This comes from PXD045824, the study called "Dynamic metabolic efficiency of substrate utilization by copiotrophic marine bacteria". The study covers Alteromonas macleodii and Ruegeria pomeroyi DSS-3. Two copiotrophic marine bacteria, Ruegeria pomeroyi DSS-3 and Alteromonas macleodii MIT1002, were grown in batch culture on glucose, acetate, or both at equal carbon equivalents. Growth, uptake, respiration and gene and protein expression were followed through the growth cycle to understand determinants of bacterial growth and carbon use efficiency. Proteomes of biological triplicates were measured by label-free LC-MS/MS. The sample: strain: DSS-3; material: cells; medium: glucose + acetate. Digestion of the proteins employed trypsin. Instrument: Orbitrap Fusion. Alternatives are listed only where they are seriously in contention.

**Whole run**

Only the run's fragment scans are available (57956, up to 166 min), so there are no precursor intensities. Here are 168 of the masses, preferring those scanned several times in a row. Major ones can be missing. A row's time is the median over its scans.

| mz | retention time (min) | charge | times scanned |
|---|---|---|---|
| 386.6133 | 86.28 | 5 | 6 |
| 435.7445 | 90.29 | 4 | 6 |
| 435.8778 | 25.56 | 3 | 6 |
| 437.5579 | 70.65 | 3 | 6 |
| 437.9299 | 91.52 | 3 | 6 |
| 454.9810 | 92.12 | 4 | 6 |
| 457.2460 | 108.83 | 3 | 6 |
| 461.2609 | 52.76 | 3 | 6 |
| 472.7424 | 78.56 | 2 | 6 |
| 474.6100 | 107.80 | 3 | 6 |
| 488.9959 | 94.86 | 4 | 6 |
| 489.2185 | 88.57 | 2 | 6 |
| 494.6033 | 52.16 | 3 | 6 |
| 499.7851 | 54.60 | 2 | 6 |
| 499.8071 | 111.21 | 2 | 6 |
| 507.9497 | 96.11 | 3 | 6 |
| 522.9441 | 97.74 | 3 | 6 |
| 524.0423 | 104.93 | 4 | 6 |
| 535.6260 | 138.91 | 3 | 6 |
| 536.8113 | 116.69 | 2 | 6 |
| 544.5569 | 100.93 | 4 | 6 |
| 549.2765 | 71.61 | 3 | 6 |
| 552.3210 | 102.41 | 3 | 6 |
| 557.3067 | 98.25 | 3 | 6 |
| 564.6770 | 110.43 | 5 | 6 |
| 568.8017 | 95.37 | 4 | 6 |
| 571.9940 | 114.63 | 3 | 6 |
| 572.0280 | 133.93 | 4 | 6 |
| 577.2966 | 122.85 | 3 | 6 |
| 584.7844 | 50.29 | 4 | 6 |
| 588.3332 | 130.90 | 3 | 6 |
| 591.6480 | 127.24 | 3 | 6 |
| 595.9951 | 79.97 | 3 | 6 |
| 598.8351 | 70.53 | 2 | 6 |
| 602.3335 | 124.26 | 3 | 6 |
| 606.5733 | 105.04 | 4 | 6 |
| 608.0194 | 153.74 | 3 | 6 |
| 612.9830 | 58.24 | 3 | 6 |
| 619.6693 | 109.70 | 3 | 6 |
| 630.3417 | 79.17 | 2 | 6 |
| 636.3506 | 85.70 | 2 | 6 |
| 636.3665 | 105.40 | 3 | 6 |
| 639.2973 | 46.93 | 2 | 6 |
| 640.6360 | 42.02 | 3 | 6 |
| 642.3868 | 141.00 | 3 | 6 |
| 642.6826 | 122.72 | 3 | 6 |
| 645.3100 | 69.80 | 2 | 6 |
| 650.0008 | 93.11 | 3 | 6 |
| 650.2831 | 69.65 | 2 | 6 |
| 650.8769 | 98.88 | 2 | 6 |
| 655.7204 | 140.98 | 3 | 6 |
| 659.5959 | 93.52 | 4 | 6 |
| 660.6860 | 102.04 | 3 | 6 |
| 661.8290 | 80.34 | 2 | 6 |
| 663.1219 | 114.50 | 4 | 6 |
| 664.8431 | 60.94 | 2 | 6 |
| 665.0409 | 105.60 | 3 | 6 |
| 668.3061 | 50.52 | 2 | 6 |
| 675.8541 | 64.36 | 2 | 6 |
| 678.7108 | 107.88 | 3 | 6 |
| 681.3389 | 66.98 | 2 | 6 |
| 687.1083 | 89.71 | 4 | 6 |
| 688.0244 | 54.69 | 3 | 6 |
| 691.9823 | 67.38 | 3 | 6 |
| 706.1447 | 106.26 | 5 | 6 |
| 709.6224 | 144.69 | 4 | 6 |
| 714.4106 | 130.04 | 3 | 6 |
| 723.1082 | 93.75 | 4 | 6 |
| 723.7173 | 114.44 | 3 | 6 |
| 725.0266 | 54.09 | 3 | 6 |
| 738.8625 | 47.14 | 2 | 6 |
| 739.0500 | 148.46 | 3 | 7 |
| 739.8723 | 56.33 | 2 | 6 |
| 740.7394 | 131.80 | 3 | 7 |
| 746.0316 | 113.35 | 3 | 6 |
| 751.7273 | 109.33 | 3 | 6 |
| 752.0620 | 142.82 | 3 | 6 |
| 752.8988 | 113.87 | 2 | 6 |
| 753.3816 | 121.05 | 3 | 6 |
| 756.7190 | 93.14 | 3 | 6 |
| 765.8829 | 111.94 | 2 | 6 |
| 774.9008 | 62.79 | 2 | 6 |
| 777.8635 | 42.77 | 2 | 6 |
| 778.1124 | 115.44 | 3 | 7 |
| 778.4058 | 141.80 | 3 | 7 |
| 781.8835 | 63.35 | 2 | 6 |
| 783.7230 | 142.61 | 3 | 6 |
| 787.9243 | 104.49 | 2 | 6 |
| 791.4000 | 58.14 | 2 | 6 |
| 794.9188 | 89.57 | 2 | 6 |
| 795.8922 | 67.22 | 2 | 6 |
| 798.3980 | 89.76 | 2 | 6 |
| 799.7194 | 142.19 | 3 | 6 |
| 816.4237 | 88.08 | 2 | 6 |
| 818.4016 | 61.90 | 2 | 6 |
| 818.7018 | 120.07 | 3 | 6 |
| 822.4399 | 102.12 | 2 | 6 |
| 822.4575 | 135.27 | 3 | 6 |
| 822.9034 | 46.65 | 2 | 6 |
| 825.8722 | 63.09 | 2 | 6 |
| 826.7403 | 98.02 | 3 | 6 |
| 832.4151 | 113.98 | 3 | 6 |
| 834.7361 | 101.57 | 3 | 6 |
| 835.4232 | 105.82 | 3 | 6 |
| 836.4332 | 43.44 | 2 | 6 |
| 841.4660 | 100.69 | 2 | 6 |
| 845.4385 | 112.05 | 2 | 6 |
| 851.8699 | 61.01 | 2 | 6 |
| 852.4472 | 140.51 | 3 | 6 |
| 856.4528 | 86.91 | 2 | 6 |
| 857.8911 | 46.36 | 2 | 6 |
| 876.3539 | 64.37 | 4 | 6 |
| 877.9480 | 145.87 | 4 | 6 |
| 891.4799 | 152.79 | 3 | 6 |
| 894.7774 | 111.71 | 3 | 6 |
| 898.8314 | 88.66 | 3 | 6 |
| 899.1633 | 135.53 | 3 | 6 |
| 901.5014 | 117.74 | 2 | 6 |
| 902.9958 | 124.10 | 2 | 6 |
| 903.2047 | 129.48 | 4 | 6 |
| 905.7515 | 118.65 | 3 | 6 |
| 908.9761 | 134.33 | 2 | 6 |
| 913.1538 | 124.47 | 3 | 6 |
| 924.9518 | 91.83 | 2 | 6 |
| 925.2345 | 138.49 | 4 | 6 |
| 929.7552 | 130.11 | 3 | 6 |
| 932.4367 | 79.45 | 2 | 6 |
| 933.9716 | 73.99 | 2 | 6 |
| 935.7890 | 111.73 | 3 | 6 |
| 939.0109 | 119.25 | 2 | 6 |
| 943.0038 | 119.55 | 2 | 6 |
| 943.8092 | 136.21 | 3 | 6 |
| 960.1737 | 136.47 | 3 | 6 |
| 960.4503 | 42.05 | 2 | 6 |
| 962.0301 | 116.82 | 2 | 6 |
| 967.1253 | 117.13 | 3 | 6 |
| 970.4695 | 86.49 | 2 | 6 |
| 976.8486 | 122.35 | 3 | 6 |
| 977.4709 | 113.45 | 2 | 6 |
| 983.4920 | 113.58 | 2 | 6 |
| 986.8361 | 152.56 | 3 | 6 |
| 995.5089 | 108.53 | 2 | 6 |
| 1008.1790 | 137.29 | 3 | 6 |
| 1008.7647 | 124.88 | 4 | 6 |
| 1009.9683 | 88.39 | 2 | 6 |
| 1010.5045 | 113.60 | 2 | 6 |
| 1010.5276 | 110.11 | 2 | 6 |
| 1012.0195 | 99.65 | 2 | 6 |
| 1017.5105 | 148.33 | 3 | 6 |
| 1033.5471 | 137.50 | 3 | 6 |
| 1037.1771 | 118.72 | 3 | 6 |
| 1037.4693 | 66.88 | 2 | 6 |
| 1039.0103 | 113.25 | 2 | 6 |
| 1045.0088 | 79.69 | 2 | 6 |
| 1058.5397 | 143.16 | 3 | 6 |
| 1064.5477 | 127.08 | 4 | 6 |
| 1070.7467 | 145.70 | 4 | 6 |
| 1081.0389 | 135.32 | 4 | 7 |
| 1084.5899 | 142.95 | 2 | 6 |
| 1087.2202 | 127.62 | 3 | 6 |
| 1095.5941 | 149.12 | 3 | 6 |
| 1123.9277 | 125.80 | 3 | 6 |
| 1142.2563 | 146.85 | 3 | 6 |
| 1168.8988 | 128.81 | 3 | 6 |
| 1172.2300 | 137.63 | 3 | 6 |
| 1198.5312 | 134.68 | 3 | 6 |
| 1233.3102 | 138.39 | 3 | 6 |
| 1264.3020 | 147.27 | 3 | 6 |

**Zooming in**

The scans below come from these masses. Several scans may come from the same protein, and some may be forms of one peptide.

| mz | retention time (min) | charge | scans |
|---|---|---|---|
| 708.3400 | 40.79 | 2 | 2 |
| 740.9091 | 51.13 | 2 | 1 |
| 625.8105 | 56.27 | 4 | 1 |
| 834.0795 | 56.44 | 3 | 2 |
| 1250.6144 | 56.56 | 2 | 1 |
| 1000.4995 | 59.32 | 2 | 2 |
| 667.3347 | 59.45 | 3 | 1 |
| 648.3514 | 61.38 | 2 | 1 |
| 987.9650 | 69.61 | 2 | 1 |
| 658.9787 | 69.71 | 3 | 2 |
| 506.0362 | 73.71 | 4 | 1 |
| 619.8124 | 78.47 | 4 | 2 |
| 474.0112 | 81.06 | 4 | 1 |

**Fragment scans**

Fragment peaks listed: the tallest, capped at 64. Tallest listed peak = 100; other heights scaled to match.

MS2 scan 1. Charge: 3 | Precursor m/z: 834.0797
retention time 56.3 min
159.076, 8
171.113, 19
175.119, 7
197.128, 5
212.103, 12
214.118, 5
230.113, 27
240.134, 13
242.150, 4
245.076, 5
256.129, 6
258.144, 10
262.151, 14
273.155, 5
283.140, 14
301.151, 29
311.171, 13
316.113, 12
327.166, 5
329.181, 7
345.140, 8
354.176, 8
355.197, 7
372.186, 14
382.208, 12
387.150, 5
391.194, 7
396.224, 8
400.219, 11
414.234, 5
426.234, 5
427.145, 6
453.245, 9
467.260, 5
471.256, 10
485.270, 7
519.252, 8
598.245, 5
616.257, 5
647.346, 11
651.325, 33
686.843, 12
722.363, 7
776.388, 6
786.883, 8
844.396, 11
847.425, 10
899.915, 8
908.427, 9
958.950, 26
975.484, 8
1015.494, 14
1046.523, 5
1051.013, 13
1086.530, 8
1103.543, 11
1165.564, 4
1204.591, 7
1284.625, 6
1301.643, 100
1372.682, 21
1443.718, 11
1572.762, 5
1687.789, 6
Suggested sequence: VASAAALTQDEAAPTGAQAEKQESR
Confidence: firm
Alternatives: -
From: Phosphate acyltransferase (plsX, Q5LQJ6)
Fragment annotation: 175.119 = y1, 262.151 = y2, 391.194 = y3, 519.252 = y4, 647.346 = y5, 776.388 = y6, 847.425 = y7, 975.484 = y8, 1046.523 = y9, 1103.543 = y10, 1204.591 = y11, 1301.643 = y12, 651.325 = y12²⁺, 1372.682 = y13, 686.843 = y13²⁺, 1443.718 = y14, 722.363 = y14²⁺, 1572.762 = y15, 786.883 = y15²⁺, 1687.789 = y16, 844.396 = y16²⁺, 908.427 = y17²⁺, 958.950 = y18²⁺, 1015.494 = y19²⁺, 1051.013 = y20²⁺, 1086.530 = y21²⁺, 1165.564 = y23²⁺, 171.113 = b2, 258.144 = b3, 329.181 = b4, 400.219 = b5, 471.256 = b6, 1284.625 = y12-NH3, 899.915 = y17-NH3²⁺, 240.134 = b3-H2O, 311.171 = b4-H2O, 382.208 = b5-H2O, 453.245 = b6-H2O, 159.076 = AS internal, 212.103 = TQ-H2O internal, 214.118 = AAA internal, 230.113 = TQ internal, 245.076 = DE internal, 256.129 = PTG internal, 301.151 = ASAA internal, 316.113 = DEA internal, 327.166 = APTG internal, 345.140 = TQD internal, 387.150 = DEAA internal, 414.234 = ALTQ internal

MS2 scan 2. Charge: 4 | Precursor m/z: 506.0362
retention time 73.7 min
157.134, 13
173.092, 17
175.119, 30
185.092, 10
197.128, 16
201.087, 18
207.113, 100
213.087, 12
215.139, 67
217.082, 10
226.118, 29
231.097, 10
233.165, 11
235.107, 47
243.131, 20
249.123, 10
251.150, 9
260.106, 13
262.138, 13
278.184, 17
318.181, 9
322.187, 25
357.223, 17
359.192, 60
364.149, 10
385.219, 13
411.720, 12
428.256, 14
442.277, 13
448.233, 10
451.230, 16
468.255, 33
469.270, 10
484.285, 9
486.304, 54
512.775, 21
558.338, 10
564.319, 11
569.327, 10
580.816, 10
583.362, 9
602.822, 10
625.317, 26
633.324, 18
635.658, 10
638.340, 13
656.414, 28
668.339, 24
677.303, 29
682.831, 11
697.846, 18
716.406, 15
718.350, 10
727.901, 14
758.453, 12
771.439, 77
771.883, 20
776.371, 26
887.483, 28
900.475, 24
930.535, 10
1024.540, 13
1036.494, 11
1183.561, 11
Suggested sequence: KNPQVGFILHGPEDTLKK
Confidence: good
Alternatives: -
From: Phosphate acyltransferase (plsX, Q5LQJ6)
Fragment annotation: 887.483 = y8, 1024.540 = y9, 512.775 = y9²⁺, 727.901 = y13²⁺, 468.255 = b4, 226.118 = b2-NH3, 322.187 = b3-H2O, 451.230 = b4-NH3

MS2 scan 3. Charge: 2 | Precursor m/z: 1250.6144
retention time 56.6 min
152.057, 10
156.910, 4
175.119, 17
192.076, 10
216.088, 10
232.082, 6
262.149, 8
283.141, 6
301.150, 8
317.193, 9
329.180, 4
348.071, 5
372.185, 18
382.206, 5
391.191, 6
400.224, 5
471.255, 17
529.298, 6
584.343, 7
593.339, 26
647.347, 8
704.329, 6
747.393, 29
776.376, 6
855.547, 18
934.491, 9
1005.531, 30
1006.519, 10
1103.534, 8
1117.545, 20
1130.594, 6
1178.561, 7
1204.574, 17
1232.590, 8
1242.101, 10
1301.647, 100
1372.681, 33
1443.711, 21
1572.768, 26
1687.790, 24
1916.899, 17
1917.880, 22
Same neutral mass as scan 1, at another charge and at about the same time. Recurring here: that scan's y6, y10, y11, y12, y13, y14, y15 and y16.
Suggested sequence: VASAAALTQDEAAPTGAQAEKQESR
Confidence: firm
Alternatives: -
From: Phosphate acyltransferase (plsX, Q5LQJ6)
Fragment annotation: 175.119 = y1, 262.149 = y2, 391.191 = y3, 647.347 = y5, 776.376 = y6, 1103.534 = y10, 1204.574 = y11, 1301.647 = y12, 1372.681 = y13, 1443.711 = y14, 1572.768 = y15, 1687.790 = y16, 1916.899 = y18, 329.180 = b4, 400.224 = b5, 471.255 = b6, 584.343 = b7, 382.206 = b5-H2O, 1242.101 = precursor-NH3²⁺, 301.150 = ASAA internal

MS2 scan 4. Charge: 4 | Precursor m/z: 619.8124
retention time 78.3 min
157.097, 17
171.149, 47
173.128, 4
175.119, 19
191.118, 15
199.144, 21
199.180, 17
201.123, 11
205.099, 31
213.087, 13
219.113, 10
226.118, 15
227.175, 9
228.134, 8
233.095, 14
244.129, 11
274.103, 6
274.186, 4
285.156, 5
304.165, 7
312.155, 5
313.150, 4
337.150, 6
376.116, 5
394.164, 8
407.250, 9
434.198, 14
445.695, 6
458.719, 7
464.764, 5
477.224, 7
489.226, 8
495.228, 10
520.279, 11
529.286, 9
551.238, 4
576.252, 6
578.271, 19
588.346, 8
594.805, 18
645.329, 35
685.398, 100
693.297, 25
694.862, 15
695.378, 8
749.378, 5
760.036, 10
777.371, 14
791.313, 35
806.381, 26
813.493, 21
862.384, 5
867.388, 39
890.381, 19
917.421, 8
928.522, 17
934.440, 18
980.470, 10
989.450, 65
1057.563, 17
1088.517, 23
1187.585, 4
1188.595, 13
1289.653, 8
Suggested sequence: VVFRDC(cam)PDVVTMEDKPSQVVR
Confidence: firm
Alternatives: -
From: Phosphate acyltransferase (plsX, Q5LQJ6)
Fragment annotation: 175.119 = y1, 274.186 = y2, 588.346 = y5, 685.398 = y6, 813.493 = y7, 407.250 = y7²⁺, 928.522 = y8, 464.764 = y8²⁺, 1057.563 = y9, 529.286 = y9²⁺, 1188.595 = y10, 594.805 = y10²⁺, 1289.653 = y11, 645.329 = y11²⁺, 694.862 = y12²⁺, 760.036 = y19³⁺, 199.144 = b2, 777.371 = b6, 989.450 = b8, 495.228 = b8²⁺, 1088.517 = b9, 1187.585 = b10, 520.279 = y9-H2O²⁺, 171.149 = a2, 749.378 = a6, 173.128 = VT-CO internal, 201.123 = VT internal, 205.099 = TM-CO internal, 213.087 = PD internal, 228.134 = QV internal, 233.095 = TM internal, 244.129 = DK internal, 312.155 = PDV internal, 313.150 = PSQ internal, 376.116 = MED internal

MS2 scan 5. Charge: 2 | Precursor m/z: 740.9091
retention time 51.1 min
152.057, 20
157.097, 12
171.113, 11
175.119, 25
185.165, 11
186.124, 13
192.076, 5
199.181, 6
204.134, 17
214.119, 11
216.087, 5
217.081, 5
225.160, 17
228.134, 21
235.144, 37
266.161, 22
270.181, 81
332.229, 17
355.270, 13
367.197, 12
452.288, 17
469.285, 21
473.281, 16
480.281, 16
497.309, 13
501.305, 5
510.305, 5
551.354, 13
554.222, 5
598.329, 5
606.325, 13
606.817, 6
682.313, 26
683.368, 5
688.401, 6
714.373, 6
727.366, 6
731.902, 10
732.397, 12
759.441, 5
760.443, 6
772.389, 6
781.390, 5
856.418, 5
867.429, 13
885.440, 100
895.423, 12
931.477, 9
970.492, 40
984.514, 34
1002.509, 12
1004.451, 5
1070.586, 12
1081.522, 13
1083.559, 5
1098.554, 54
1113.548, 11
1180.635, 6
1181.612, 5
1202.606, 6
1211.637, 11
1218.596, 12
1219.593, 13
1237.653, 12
Suggested sequence: VGLLNVGTEEHKGK
Confidence: firm
Alternatives: -
From: Phosphate acyltransferase (plsX, Q5LQJ6)
Fragment annotation: 204.134 = y2, 332.229 = y3, 469.285 = y4, 598.329 = y5, 727.366 = y6, 885.440 = y8, 984.514 = y9, 1098.554 = y10, 1211.637 = y11, 606.325 = y11²⁺, 157.097 = b2, 270.181 = b3, 497.309 = b5, 186.124 = y2-H2O, 867.429 = y8-H2O, 1081.522 = y10-NH3, 480.281 = b5-NH3, 731.902 = precursor-H2O²⁺, 732.397 = precursor-NH3²⁺, 171.113 = GL internal, 214.119 = NV internal, 228.134 = LN internal, 266.161 = HK internal

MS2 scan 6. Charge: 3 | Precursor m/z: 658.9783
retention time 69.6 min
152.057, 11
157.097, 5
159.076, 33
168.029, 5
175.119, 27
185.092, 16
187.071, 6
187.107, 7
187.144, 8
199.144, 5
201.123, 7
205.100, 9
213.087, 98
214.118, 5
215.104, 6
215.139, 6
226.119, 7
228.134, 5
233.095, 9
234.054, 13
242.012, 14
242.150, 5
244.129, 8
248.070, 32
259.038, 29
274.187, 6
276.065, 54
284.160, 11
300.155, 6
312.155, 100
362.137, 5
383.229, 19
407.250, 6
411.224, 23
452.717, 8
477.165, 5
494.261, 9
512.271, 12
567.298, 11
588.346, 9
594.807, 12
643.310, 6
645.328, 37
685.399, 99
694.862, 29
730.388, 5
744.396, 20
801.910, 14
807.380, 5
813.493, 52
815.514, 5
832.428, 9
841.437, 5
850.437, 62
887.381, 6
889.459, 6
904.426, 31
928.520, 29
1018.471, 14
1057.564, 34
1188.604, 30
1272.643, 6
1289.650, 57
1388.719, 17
Against scan 4, this peptide measures about 501.31 Da lighter. Shared peaks include scan 4's y7²⁺, y8, y9, y10, y10²⁺, y11, y11²⁺ and y12²⁺. Moved by the same mass: that scan's b6 to 276.065 (b2 here).
Suggested sequence: DC(cam)PDVVTMEDKPSQVVR
Confidence: firm
Alternatives: -
From: Phosphate acyltransferase (plsX, Q5LQJ6)
Fragment annotation: 175.119 = y1, 274.187 = y2, 588.346 = y5, 685.399 = y6, 813.493 = y7, 407.250 = y7²⁺, 928.520 = y8, 1057.564 = y9, 1188.604 = y10, 594.807 = y10²⁺, 1289.650 = y11, 645.328 = y11²⁺, 1388.719 = y12, 694.862 = y12²⁺, 744.396 = y13²⁺, 801.910 = y14²⁺, 850.437 = y15²⁺, 567.298 = y15³⁺, 276.065 = b2, 841.437 = y15-H2O²⁺, 248.070 = a2, 157.097 = PS-CO internal, 185.092 = PS internal, 187.107 = DV-CO internal, 199.144 = VV internal, 201.123 = VT internal, 205.100 = TM-CO internal, 213.087 = PD internal, 215.104 = DV internal, 228.134 = QV internal, 233.095 = TM internal, 244.129 = DK internal, 312.155 = PDV internal, 362.137 = TME internal, 411.224 = PDVV internal, 477.165 = TMED internal, 512.271 = PDVVT internal, 643.310 = PDVVTM internal

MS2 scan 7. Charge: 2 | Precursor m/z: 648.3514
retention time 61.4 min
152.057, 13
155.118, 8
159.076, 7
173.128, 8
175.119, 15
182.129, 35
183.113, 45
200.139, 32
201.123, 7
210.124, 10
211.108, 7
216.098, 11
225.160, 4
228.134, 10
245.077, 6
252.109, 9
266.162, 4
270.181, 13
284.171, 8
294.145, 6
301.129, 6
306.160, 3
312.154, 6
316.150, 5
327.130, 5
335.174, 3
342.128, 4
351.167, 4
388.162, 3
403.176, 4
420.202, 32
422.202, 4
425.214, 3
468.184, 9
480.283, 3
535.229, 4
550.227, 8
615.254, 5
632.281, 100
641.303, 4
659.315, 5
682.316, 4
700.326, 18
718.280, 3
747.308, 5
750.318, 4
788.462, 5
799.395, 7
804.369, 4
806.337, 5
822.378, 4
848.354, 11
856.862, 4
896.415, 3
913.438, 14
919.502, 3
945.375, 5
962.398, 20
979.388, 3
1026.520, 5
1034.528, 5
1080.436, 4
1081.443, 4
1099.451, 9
Relative to scan 5, this peptide measures about 185.12 Da lighter. Shared peaks include scan 5's b3. Moved by the same mass: that scan's y4 to 284.171 (y2 here), y8 to 700.326 (y6 here), y9 to 799.395 (y7 here), y10 to 913.438 (y8 here), y11 to 1026.520 (y9 here).
Suggested sequence: VGLLNVGTEEHK
Confidence: good
Alternatives: -
From: Phosphate acyltransferase (plsX, Q5LQJ6)
Fragment annotation: 284.171 = y2, 700.326 = y6, 799.395 = y7, 913.438 = y8, 1026.520 = y9, 270.181 = b3, 266.162 = y2-H2O, 682.316 = y6-H2O, 896.415 = y8-NH3, 480.283 = b5-NH3
Likely co-fragmented peptide: QVTGGFSYHNTDPDNMR [z=3] - 175.119 = y1, 228.134 = b2, 306.160 = y2, 420.202 = y3, 535.229 = y4, 632.281 = y5, 747.308 = y6, 848.354 = y7, 962.398 = y8, 1099.451 = y9

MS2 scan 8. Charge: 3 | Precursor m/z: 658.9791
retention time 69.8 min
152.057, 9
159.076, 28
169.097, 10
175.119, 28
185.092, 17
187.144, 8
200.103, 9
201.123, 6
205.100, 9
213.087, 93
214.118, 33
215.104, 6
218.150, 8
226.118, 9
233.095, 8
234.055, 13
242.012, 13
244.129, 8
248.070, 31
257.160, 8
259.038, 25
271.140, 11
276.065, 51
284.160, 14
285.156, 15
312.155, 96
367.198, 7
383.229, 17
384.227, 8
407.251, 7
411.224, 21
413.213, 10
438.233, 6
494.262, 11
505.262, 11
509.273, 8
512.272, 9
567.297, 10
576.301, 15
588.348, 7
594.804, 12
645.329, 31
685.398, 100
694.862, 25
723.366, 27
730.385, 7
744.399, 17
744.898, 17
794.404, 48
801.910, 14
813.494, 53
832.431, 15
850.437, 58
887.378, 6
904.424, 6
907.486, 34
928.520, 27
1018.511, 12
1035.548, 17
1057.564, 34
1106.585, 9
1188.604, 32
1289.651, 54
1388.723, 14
Same precursor as scan 6 and at about the same time. The peaks in common include scan 6's y11, y11²⁺, y12, y12²⁺, y13²⁺, y14²⁺, y15²⁺ and y15³⁺.
Suggested sequence: DC(cam)PDVVTMEDKPSQVVR
Confidence: firm
Alternatives: -
From: Phosphate acyltransferase (plsX, Q5LQJ6)
Fragment annotation: 175.119 = y1, 588.348 = y5, 685.398 = y6, 813.494 = y7, 407.251 = y7²⁺, 928.520 = y8, 1057.564 = y9, 1188.604 = y10, 594.804 = y10²⁺, 1289.651 = y11, 645.329 = y11²⁺, 1388.723 = y12, 694.862 = y12²⁺, 744.399 = y13²⁺, 801.910 = y14²⁺, 850.437 = y15²⁺, 567.297 = y15³⁺, 276.065 = b2, 257.160 = y2-NH3, 248.070 = a2, 185.092 = PS internal, 201.123 = VT internal, 205.100 = TM-CO internal, 213.087 = PD internal, 215.104 = DV internal, 233.095 = TM internal, 244.129 = DK internal, 312.155 = PDV internal, 411.224 = PDVV internal, 512.272 = PDVVT internal, 744.898 = y13²⁺+i

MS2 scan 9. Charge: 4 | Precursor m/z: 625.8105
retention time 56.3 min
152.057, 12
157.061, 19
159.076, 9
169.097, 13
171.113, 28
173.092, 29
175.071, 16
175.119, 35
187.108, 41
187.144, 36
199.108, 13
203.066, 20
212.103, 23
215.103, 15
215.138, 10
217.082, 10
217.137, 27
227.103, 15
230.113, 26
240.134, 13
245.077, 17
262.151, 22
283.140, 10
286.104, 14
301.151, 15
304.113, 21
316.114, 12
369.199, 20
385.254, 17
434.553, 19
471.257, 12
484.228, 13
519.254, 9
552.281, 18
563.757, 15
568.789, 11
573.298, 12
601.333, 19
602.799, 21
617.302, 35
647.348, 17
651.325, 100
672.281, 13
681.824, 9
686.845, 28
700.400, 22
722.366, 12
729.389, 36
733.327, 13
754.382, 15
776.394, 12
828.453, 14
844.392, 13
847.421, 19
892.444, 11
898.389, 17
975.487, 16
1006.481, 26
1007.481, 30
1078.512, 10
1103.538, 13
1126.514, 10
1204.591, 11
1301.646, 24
The same neutral mass as scan 3, in a different charge state and at about the same time. The peaks in common include that scan's b6, y1, y2, y5, y6, y10, y11 and y12.
Suggested sequence: VASAAALTQDEAAPTGAQAEKQESR
Confidence: firm
Alternatives: -
From: Phosphate acyltransferase (plsX, Q5LQJ6)
Fragment annotation: 175.119 = y1, 262.151 = y2, 519.254 = y4, 647.348 = y5, 776.394 = y6, 847.421 = y7, 975.487 = y8, 1103.538 = y10, 552.281 = y10²⁺, 1204.591 = y11, 602.799 = y11²⁺, 1301.646 = y12, 651.325 = y12²⁺, 434.553 = y12³⁺, 686.845 = y13²⁺, 722.366 = y14²⁺, 844.392 = y16²⁺, 171.113 = b2, 471.257 = b6, 1006.481 = y19-H2O²⁺, 240.134 = b3-H2O, 212.103 = ASA-H2O internal, 230.113 = ASA internal, 301.151 = ASAA internal, 316.114 = DEA internal

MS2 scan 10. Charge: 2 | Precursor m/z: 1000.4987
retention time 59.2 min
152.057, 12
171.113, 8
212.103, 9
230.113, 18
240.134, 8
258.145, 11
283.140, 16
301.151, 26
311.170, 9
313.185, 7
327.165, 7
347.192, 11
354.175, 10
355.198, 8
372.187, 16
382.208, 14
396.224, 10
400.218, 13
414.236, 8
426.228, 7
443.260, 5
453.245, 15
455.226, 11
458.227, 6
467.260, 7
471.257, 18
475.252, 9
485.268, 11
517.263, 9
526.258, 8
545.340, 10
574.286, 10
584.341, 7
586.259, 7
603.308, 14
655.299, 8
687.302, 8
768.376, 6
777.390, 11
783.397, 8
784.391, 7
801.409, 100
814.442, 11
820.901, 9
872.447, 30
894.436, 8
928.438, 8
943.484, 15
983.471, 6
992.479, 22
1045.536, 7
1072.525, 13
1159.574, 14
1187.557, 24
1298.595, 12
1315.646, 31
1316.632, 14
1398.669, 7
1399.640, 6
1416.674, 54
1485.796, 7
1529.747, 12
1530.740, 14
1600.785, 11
Against scan 9, this peptide measures about 500.23 Da lighter. The peaks in common include that scan's b2 and b6. Moved by the same mass: scan 9's y7 to 347.192 (y3 here), y8 to 475.252 (y4 here), y10 to 603.308 (y6 here), y12 to 801.409 (y8 here).
Suggested sequence: VASAAALTQDEAAPTGAQAEK
Confidence: firm
Alternatives: -
From: Phosphate acyltransferase (plsX, Q5LQJ6)
Fragment annotation: 347.192 = y3, 475.252 = y4, 603.308 = y6, 801.409 = y8, 872.447 = y9, 943.484 = y10, 1072.525 = y11, 1187.557 = y12, 1529.747 = y15, 1600.785 = y16, 171.113 = b2, 258.145 = b3, 400.218 = b5, 471.257 = b6, 584.341 = b7, 458.227 = y4-NH3, 783.397 = y8-H2O, 784.391 = y8-NH3, 1298.595 = y13-NH3, 1399.640 = y14-NH3, 240.134 = b3-H2O, 311.170 = b4-H2O, 382.208 = b5-H2O, 453.245 = b6-H2O, 443.260 = a6, 212.103 = TQ-H2O internal, 230.113 = TQ internal, 301.151 = ASAA internal, 327.165 = APTG internal, 414.236 = ALTQ internal, 455.226 = PTGAQ internal, 526.258 = PTGAQA internal, 1530.740 = y15+i
Likely co-fragmented peptide: DVFSHTGVNGSSPGDRIEK [z=2] - 545.340 = y4, 586.259 = b5, 814.442 = y7, 1159.574 = y11

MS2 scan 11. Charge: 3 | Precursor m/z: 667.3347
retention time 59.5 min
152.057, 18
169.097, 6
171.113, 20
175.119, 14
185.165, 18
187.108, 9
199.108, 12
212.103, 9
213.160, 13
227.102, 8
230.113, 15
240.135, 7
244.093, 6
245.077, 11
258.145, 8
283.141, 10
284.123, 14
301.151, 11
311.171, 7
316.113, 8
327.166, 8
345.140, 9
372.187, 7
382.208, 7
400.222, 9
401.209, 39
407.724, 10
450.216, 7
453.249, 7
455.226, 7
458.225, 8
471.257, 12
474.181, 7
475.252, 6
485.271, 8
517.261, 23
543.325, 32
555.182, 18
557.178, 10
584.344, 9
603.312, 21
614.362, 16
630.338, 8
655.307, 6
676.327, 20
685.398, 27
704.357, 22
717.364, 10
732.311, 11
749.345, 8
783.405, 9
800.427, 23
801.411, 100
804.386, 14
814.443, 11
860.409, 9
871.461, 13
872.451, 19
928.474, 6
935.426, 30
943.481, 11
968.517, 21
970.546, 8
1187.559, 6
Same neutral mass as scan 10, in a different charge state and at about the same time. Recurring here: that scan's b6, b7, y4, y6, y8, y9, y10 and y12.
Suggested sequence: VASAAALTQDEAAPTGAQAEK
Confidence: firm
Alternatives: -
From: Phosphate acyltransferase (plsX, Q5LQJ6)
Fragment annotation: 475.252 = y4, 603.312 = y6, 704.357 = y7, 801.411 = y8, 401.209 = y8²⁺, 872.451 = y9, 943.481 = y10, 1187.559 = y12, 171.113 = b2, 258.145 = b3, 400.222 = b5, 471.257 = b6, 584.344 = b7, 685.398 = b8, 928.474 = b10, 458.225 = y4-NH3, 783.405 = y8-H2O, 240.135 = b3-H2O, 311.171 = b4-H2O, 382.208 = b5-H2O, 453.249 = b6-H2O, 169.097 = AP internal, 199.108 = PT internal, 212.103 = TQ-H2O internal, 230.113 = TQ internal, 244.093 = QD internal, 245.077 = DE internal, 301.151 = ASAA internal, 316.113 = DEA internal, 327.166 = APTG internal, 345.140 = TQD internal, 455.226 = PTGAQ internal, 474.181 = TQDE internal

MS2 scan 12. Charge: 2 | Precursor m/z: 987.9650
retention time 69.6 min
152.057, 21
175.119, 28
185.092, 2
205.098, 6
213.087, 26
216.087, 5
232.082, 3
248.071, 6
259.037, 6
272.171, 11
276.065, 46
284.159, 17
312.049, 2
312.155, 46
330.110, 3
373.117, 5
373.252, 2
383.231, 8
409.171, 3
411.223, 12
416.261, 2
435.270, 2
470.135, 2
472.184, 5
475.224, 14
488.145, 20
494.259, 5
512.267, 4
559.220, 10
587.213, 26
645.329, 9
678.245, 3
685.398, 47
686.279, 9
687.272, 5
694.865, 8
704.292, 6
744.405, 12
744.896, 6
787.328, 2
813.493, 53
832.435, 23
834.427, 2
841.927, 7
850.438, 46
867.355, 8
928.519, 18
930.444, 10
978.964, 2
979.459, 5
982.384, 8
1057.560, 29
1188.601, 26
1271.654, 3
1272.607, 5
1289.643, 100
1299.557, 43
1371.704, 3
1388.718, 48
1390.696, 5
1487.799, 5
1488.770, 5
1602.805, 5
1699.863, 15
Same neutral mass as scan 8, at another charge and at about the same time. Recurring here: scan 8's y9, y10, y11, y11²⁺, y12, y12²⁺, y13²⁺ and y15²⁺.
Suggested sequence: DC(cam)PDVVTMEDKPSQVVR
Confidence: firm
Alternatives: -
From: Phosphate acyltransferase (plsX, Q5LQJ6)
Fragment annotation: 175.119 = y1, 373.252 = y3, 685.398 = y6, 813.493 = y7, 928.519 = y8, 1057.560 = y9, 1188.601 = y10, 1289.643 = y11, 645.329 = y11²⁺, 1388.718 = y12, 694.865 = y12²⁺, 1487.799 = y13, 744.405 = y13²⁺, 1602.805 = y14, 1699.863 = y15, 850.438 = y15²⁺, 930.444 = y16²⁺, 276.065 = b2, 373.117 = b3, 488.145 = b4, 587.213 = b5, 686.279 = b6, 787.328 = b7, 1371.704 = y12-NH3, 841.927 = y15-NH3²⁺, 470.135 = b4-H2O, 248.071 = a2, 559.220 = a5, 978.964 = precursor-H2O²⁺, 979.459 = precursor-NH3²⁺, 185.092 = PS internal, 213.087 = PD internal, 312.155 = PDV internal, 411.223 = PDVV internal, 472.184 = C(cam)PDV internal

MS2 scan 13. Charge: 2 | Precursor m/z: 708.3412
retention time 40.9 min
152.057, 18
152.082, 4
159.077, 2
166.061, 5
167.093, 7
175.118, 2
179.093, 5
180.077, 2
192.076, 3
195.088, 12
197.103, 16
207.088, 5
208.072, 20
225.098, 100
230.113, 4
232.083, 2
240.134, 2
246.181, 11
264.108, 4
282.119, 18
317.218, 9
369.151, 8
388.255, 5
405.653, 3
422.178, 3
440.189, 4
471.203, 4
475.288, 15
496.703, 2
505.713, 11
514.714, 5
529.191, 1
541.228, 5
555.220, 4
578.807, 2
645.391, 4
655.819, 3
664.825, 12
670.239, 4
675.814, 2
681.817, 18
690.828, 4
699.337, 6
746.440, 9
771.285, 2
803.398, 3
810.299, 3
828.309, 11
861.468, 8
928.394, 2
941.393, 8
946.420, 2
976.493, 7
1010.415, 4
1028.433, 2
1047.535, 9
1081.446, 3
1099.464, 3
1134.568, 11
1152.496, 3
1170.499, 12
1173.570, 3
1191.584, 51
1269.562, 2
Suggested sequence: SHGSADDTGISAAVK
Confidence: firm
Alternatives: -
From: Phosphate acyltransferase (plsX, Q5LQJ6)
Fragment annotation: 246.181 = y2, 317.218 = y3, 388.255 = y4, 475.288 = y5, 645.391 = y7, 746.440 = y8, 861.468 = y9, 976.493 = y10, 1047.535 = y11, 1134.568 = y12, 1191.584 = y13, 664.825 = y14²⁺, 225.098 = b2, 282.119 = b3, 369.151 = b4, 440.189 = b5, 555.220 = b6, 670.239 = b7, 771.285 = b8, 828.309 = b9, 941.393 = b10, 471.203 = b10²⁺, 1028.433 = b11, 514.714 = b11²⁺, 1099.464 = b12, 1170.499 = b13, 1269.562 = b14, 1173.570 = y13-H2O, 655.819 = y14-H2O²⁺, 207.088 = b2-H2O, 264.108 = b3-H2O, 422.178 = b5-H2O, 810.299 = b9-H2O, 405.653 = b9-H2O²⁺, 1010.415 = b11-H2O, 505.713 = b11-H2O²⁺, 1081.446 = b12-H2O, 541.228 = b12-H2O²⁺, 1152.496 = b13-H2O, 197.103 = a2, 699.337 = precursor-H2O²⁺, 159.077 = SA internal, 167.093 = HG-CO internal, 195.088 = HG internal, 230.113 = SAA internal

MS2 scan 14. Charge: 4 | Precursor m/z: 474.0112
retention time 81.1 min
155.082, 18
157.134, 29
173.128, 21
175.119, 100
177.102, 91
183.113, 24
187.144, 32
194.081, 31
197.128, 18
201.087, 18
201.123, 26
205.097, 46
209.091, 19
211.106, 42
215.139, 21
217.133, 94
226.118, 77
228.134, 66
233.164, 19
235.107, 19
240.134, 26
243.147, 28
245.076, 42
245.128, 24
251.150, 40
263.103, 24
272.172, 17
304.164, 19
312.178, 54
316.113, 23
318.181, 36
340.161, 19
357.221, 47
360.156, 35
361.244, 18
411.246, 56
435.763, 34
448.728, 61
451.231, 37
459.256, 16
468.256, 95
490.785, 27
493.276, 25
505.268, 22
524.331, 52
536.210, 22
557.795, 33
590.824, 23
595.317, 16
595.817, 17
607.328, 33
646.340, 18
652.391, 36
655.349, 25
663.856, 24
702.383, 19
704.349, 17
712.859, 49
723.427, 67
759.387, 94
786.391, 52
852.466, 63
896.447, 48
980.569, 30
Relative to scan 2, this peptide measures about 128.10 Da lighter. The peaks in common include scan 2's b4. Shifted by that mass, divided by the ion's charge: scan 2's y8 to 759.387 (y7 here), y9 to 896.447 (y8 here), y9²⁺ to 448.728 (y8²⁺ here), y13²⁺ to 663.856 (y12²⁺ here).
Suggested sequence: KNPQVGFILHGPEDTLK
Confidence: good
Alternatives: -
From: Phosphate acyltransferase (plsX, Q5LQJ6)
Fragment annotation: 361.244 = y3, 759.387 = y7, 896.447 = y8, 448.728 = y8²⁺, 505.268 = y9²⁺, 663.856 = y12²⁺, 243.147 = b2, 468.256 = b4, 226.118 = b2-NH3, 451.231 = b4-NH3, 304.164 = b6-NH3²⁺, 490.785 = b9-NH3²⁺, 318.181 = GFI internal, 340.161 = NPQ internal
Likely co-fragmented peptide: VQPFDEAEKEAQLVHR [z=4] - 175.119 = y1, 228.134 = b2, 312.178 = y2, 411.246 = y3, 524.331 = y4, 652.391 = y5, 723.427 = y6, 852.466 = y7, 980.569 = y8

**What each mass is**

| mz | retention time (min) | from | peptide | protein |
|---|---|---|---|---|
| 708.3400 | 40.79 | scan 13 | SHGSADDTGISAAVK | plsX |
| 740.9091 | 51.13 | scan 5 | VGLLNVGTEEHKGK | plsX |
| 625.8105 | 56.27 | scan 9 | VASAAALTQDEAAPTGAQAEKQESR | plsX |
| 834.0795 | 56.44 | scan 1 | VASAAALTQDEAAPTGAQAEKQESR | plsX |
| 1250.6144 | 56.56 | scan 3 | VASAAALTQDEAAPTGAQAEKQESR | plsX |
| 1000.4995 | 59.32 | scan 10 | VASAAALTQDEAAPTGAQAEK | plsX |
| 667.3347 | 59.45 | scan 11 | VASAAALTQDEAAPTGAQAEK | plsX |
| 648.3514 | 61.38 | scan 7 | VGLLNVGTEEHK | plsX |
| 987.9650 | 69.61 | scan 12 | DC(cam)PDVVTMEDKPSQVVR | plsX |
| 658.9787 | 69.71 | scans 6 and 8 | DC(cam)PDVVTMEDKPSQVVR | plsX |
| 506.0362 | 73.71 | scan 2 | KNPQVGFILHGPEDTLKK | plsX |
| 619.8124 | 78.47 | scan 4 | VVFRDC(cam)PDVVTMEDKPSQVVR | plsX |
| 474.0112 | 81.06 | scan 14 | KNPQVGFILHGPEDTLK | plsX |

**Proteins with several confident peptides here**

- Scans 1, 2, 3, 4, 5, 6, 7, 8, 9, 10, 11, 12, 13 and 14: 9 peptides of Phosphate acyltransferase (plsX, Q5LQJ6). These scans cover residues 41-58, 70-90, 191-204, 315-329 and 347-371 of its 371 residues.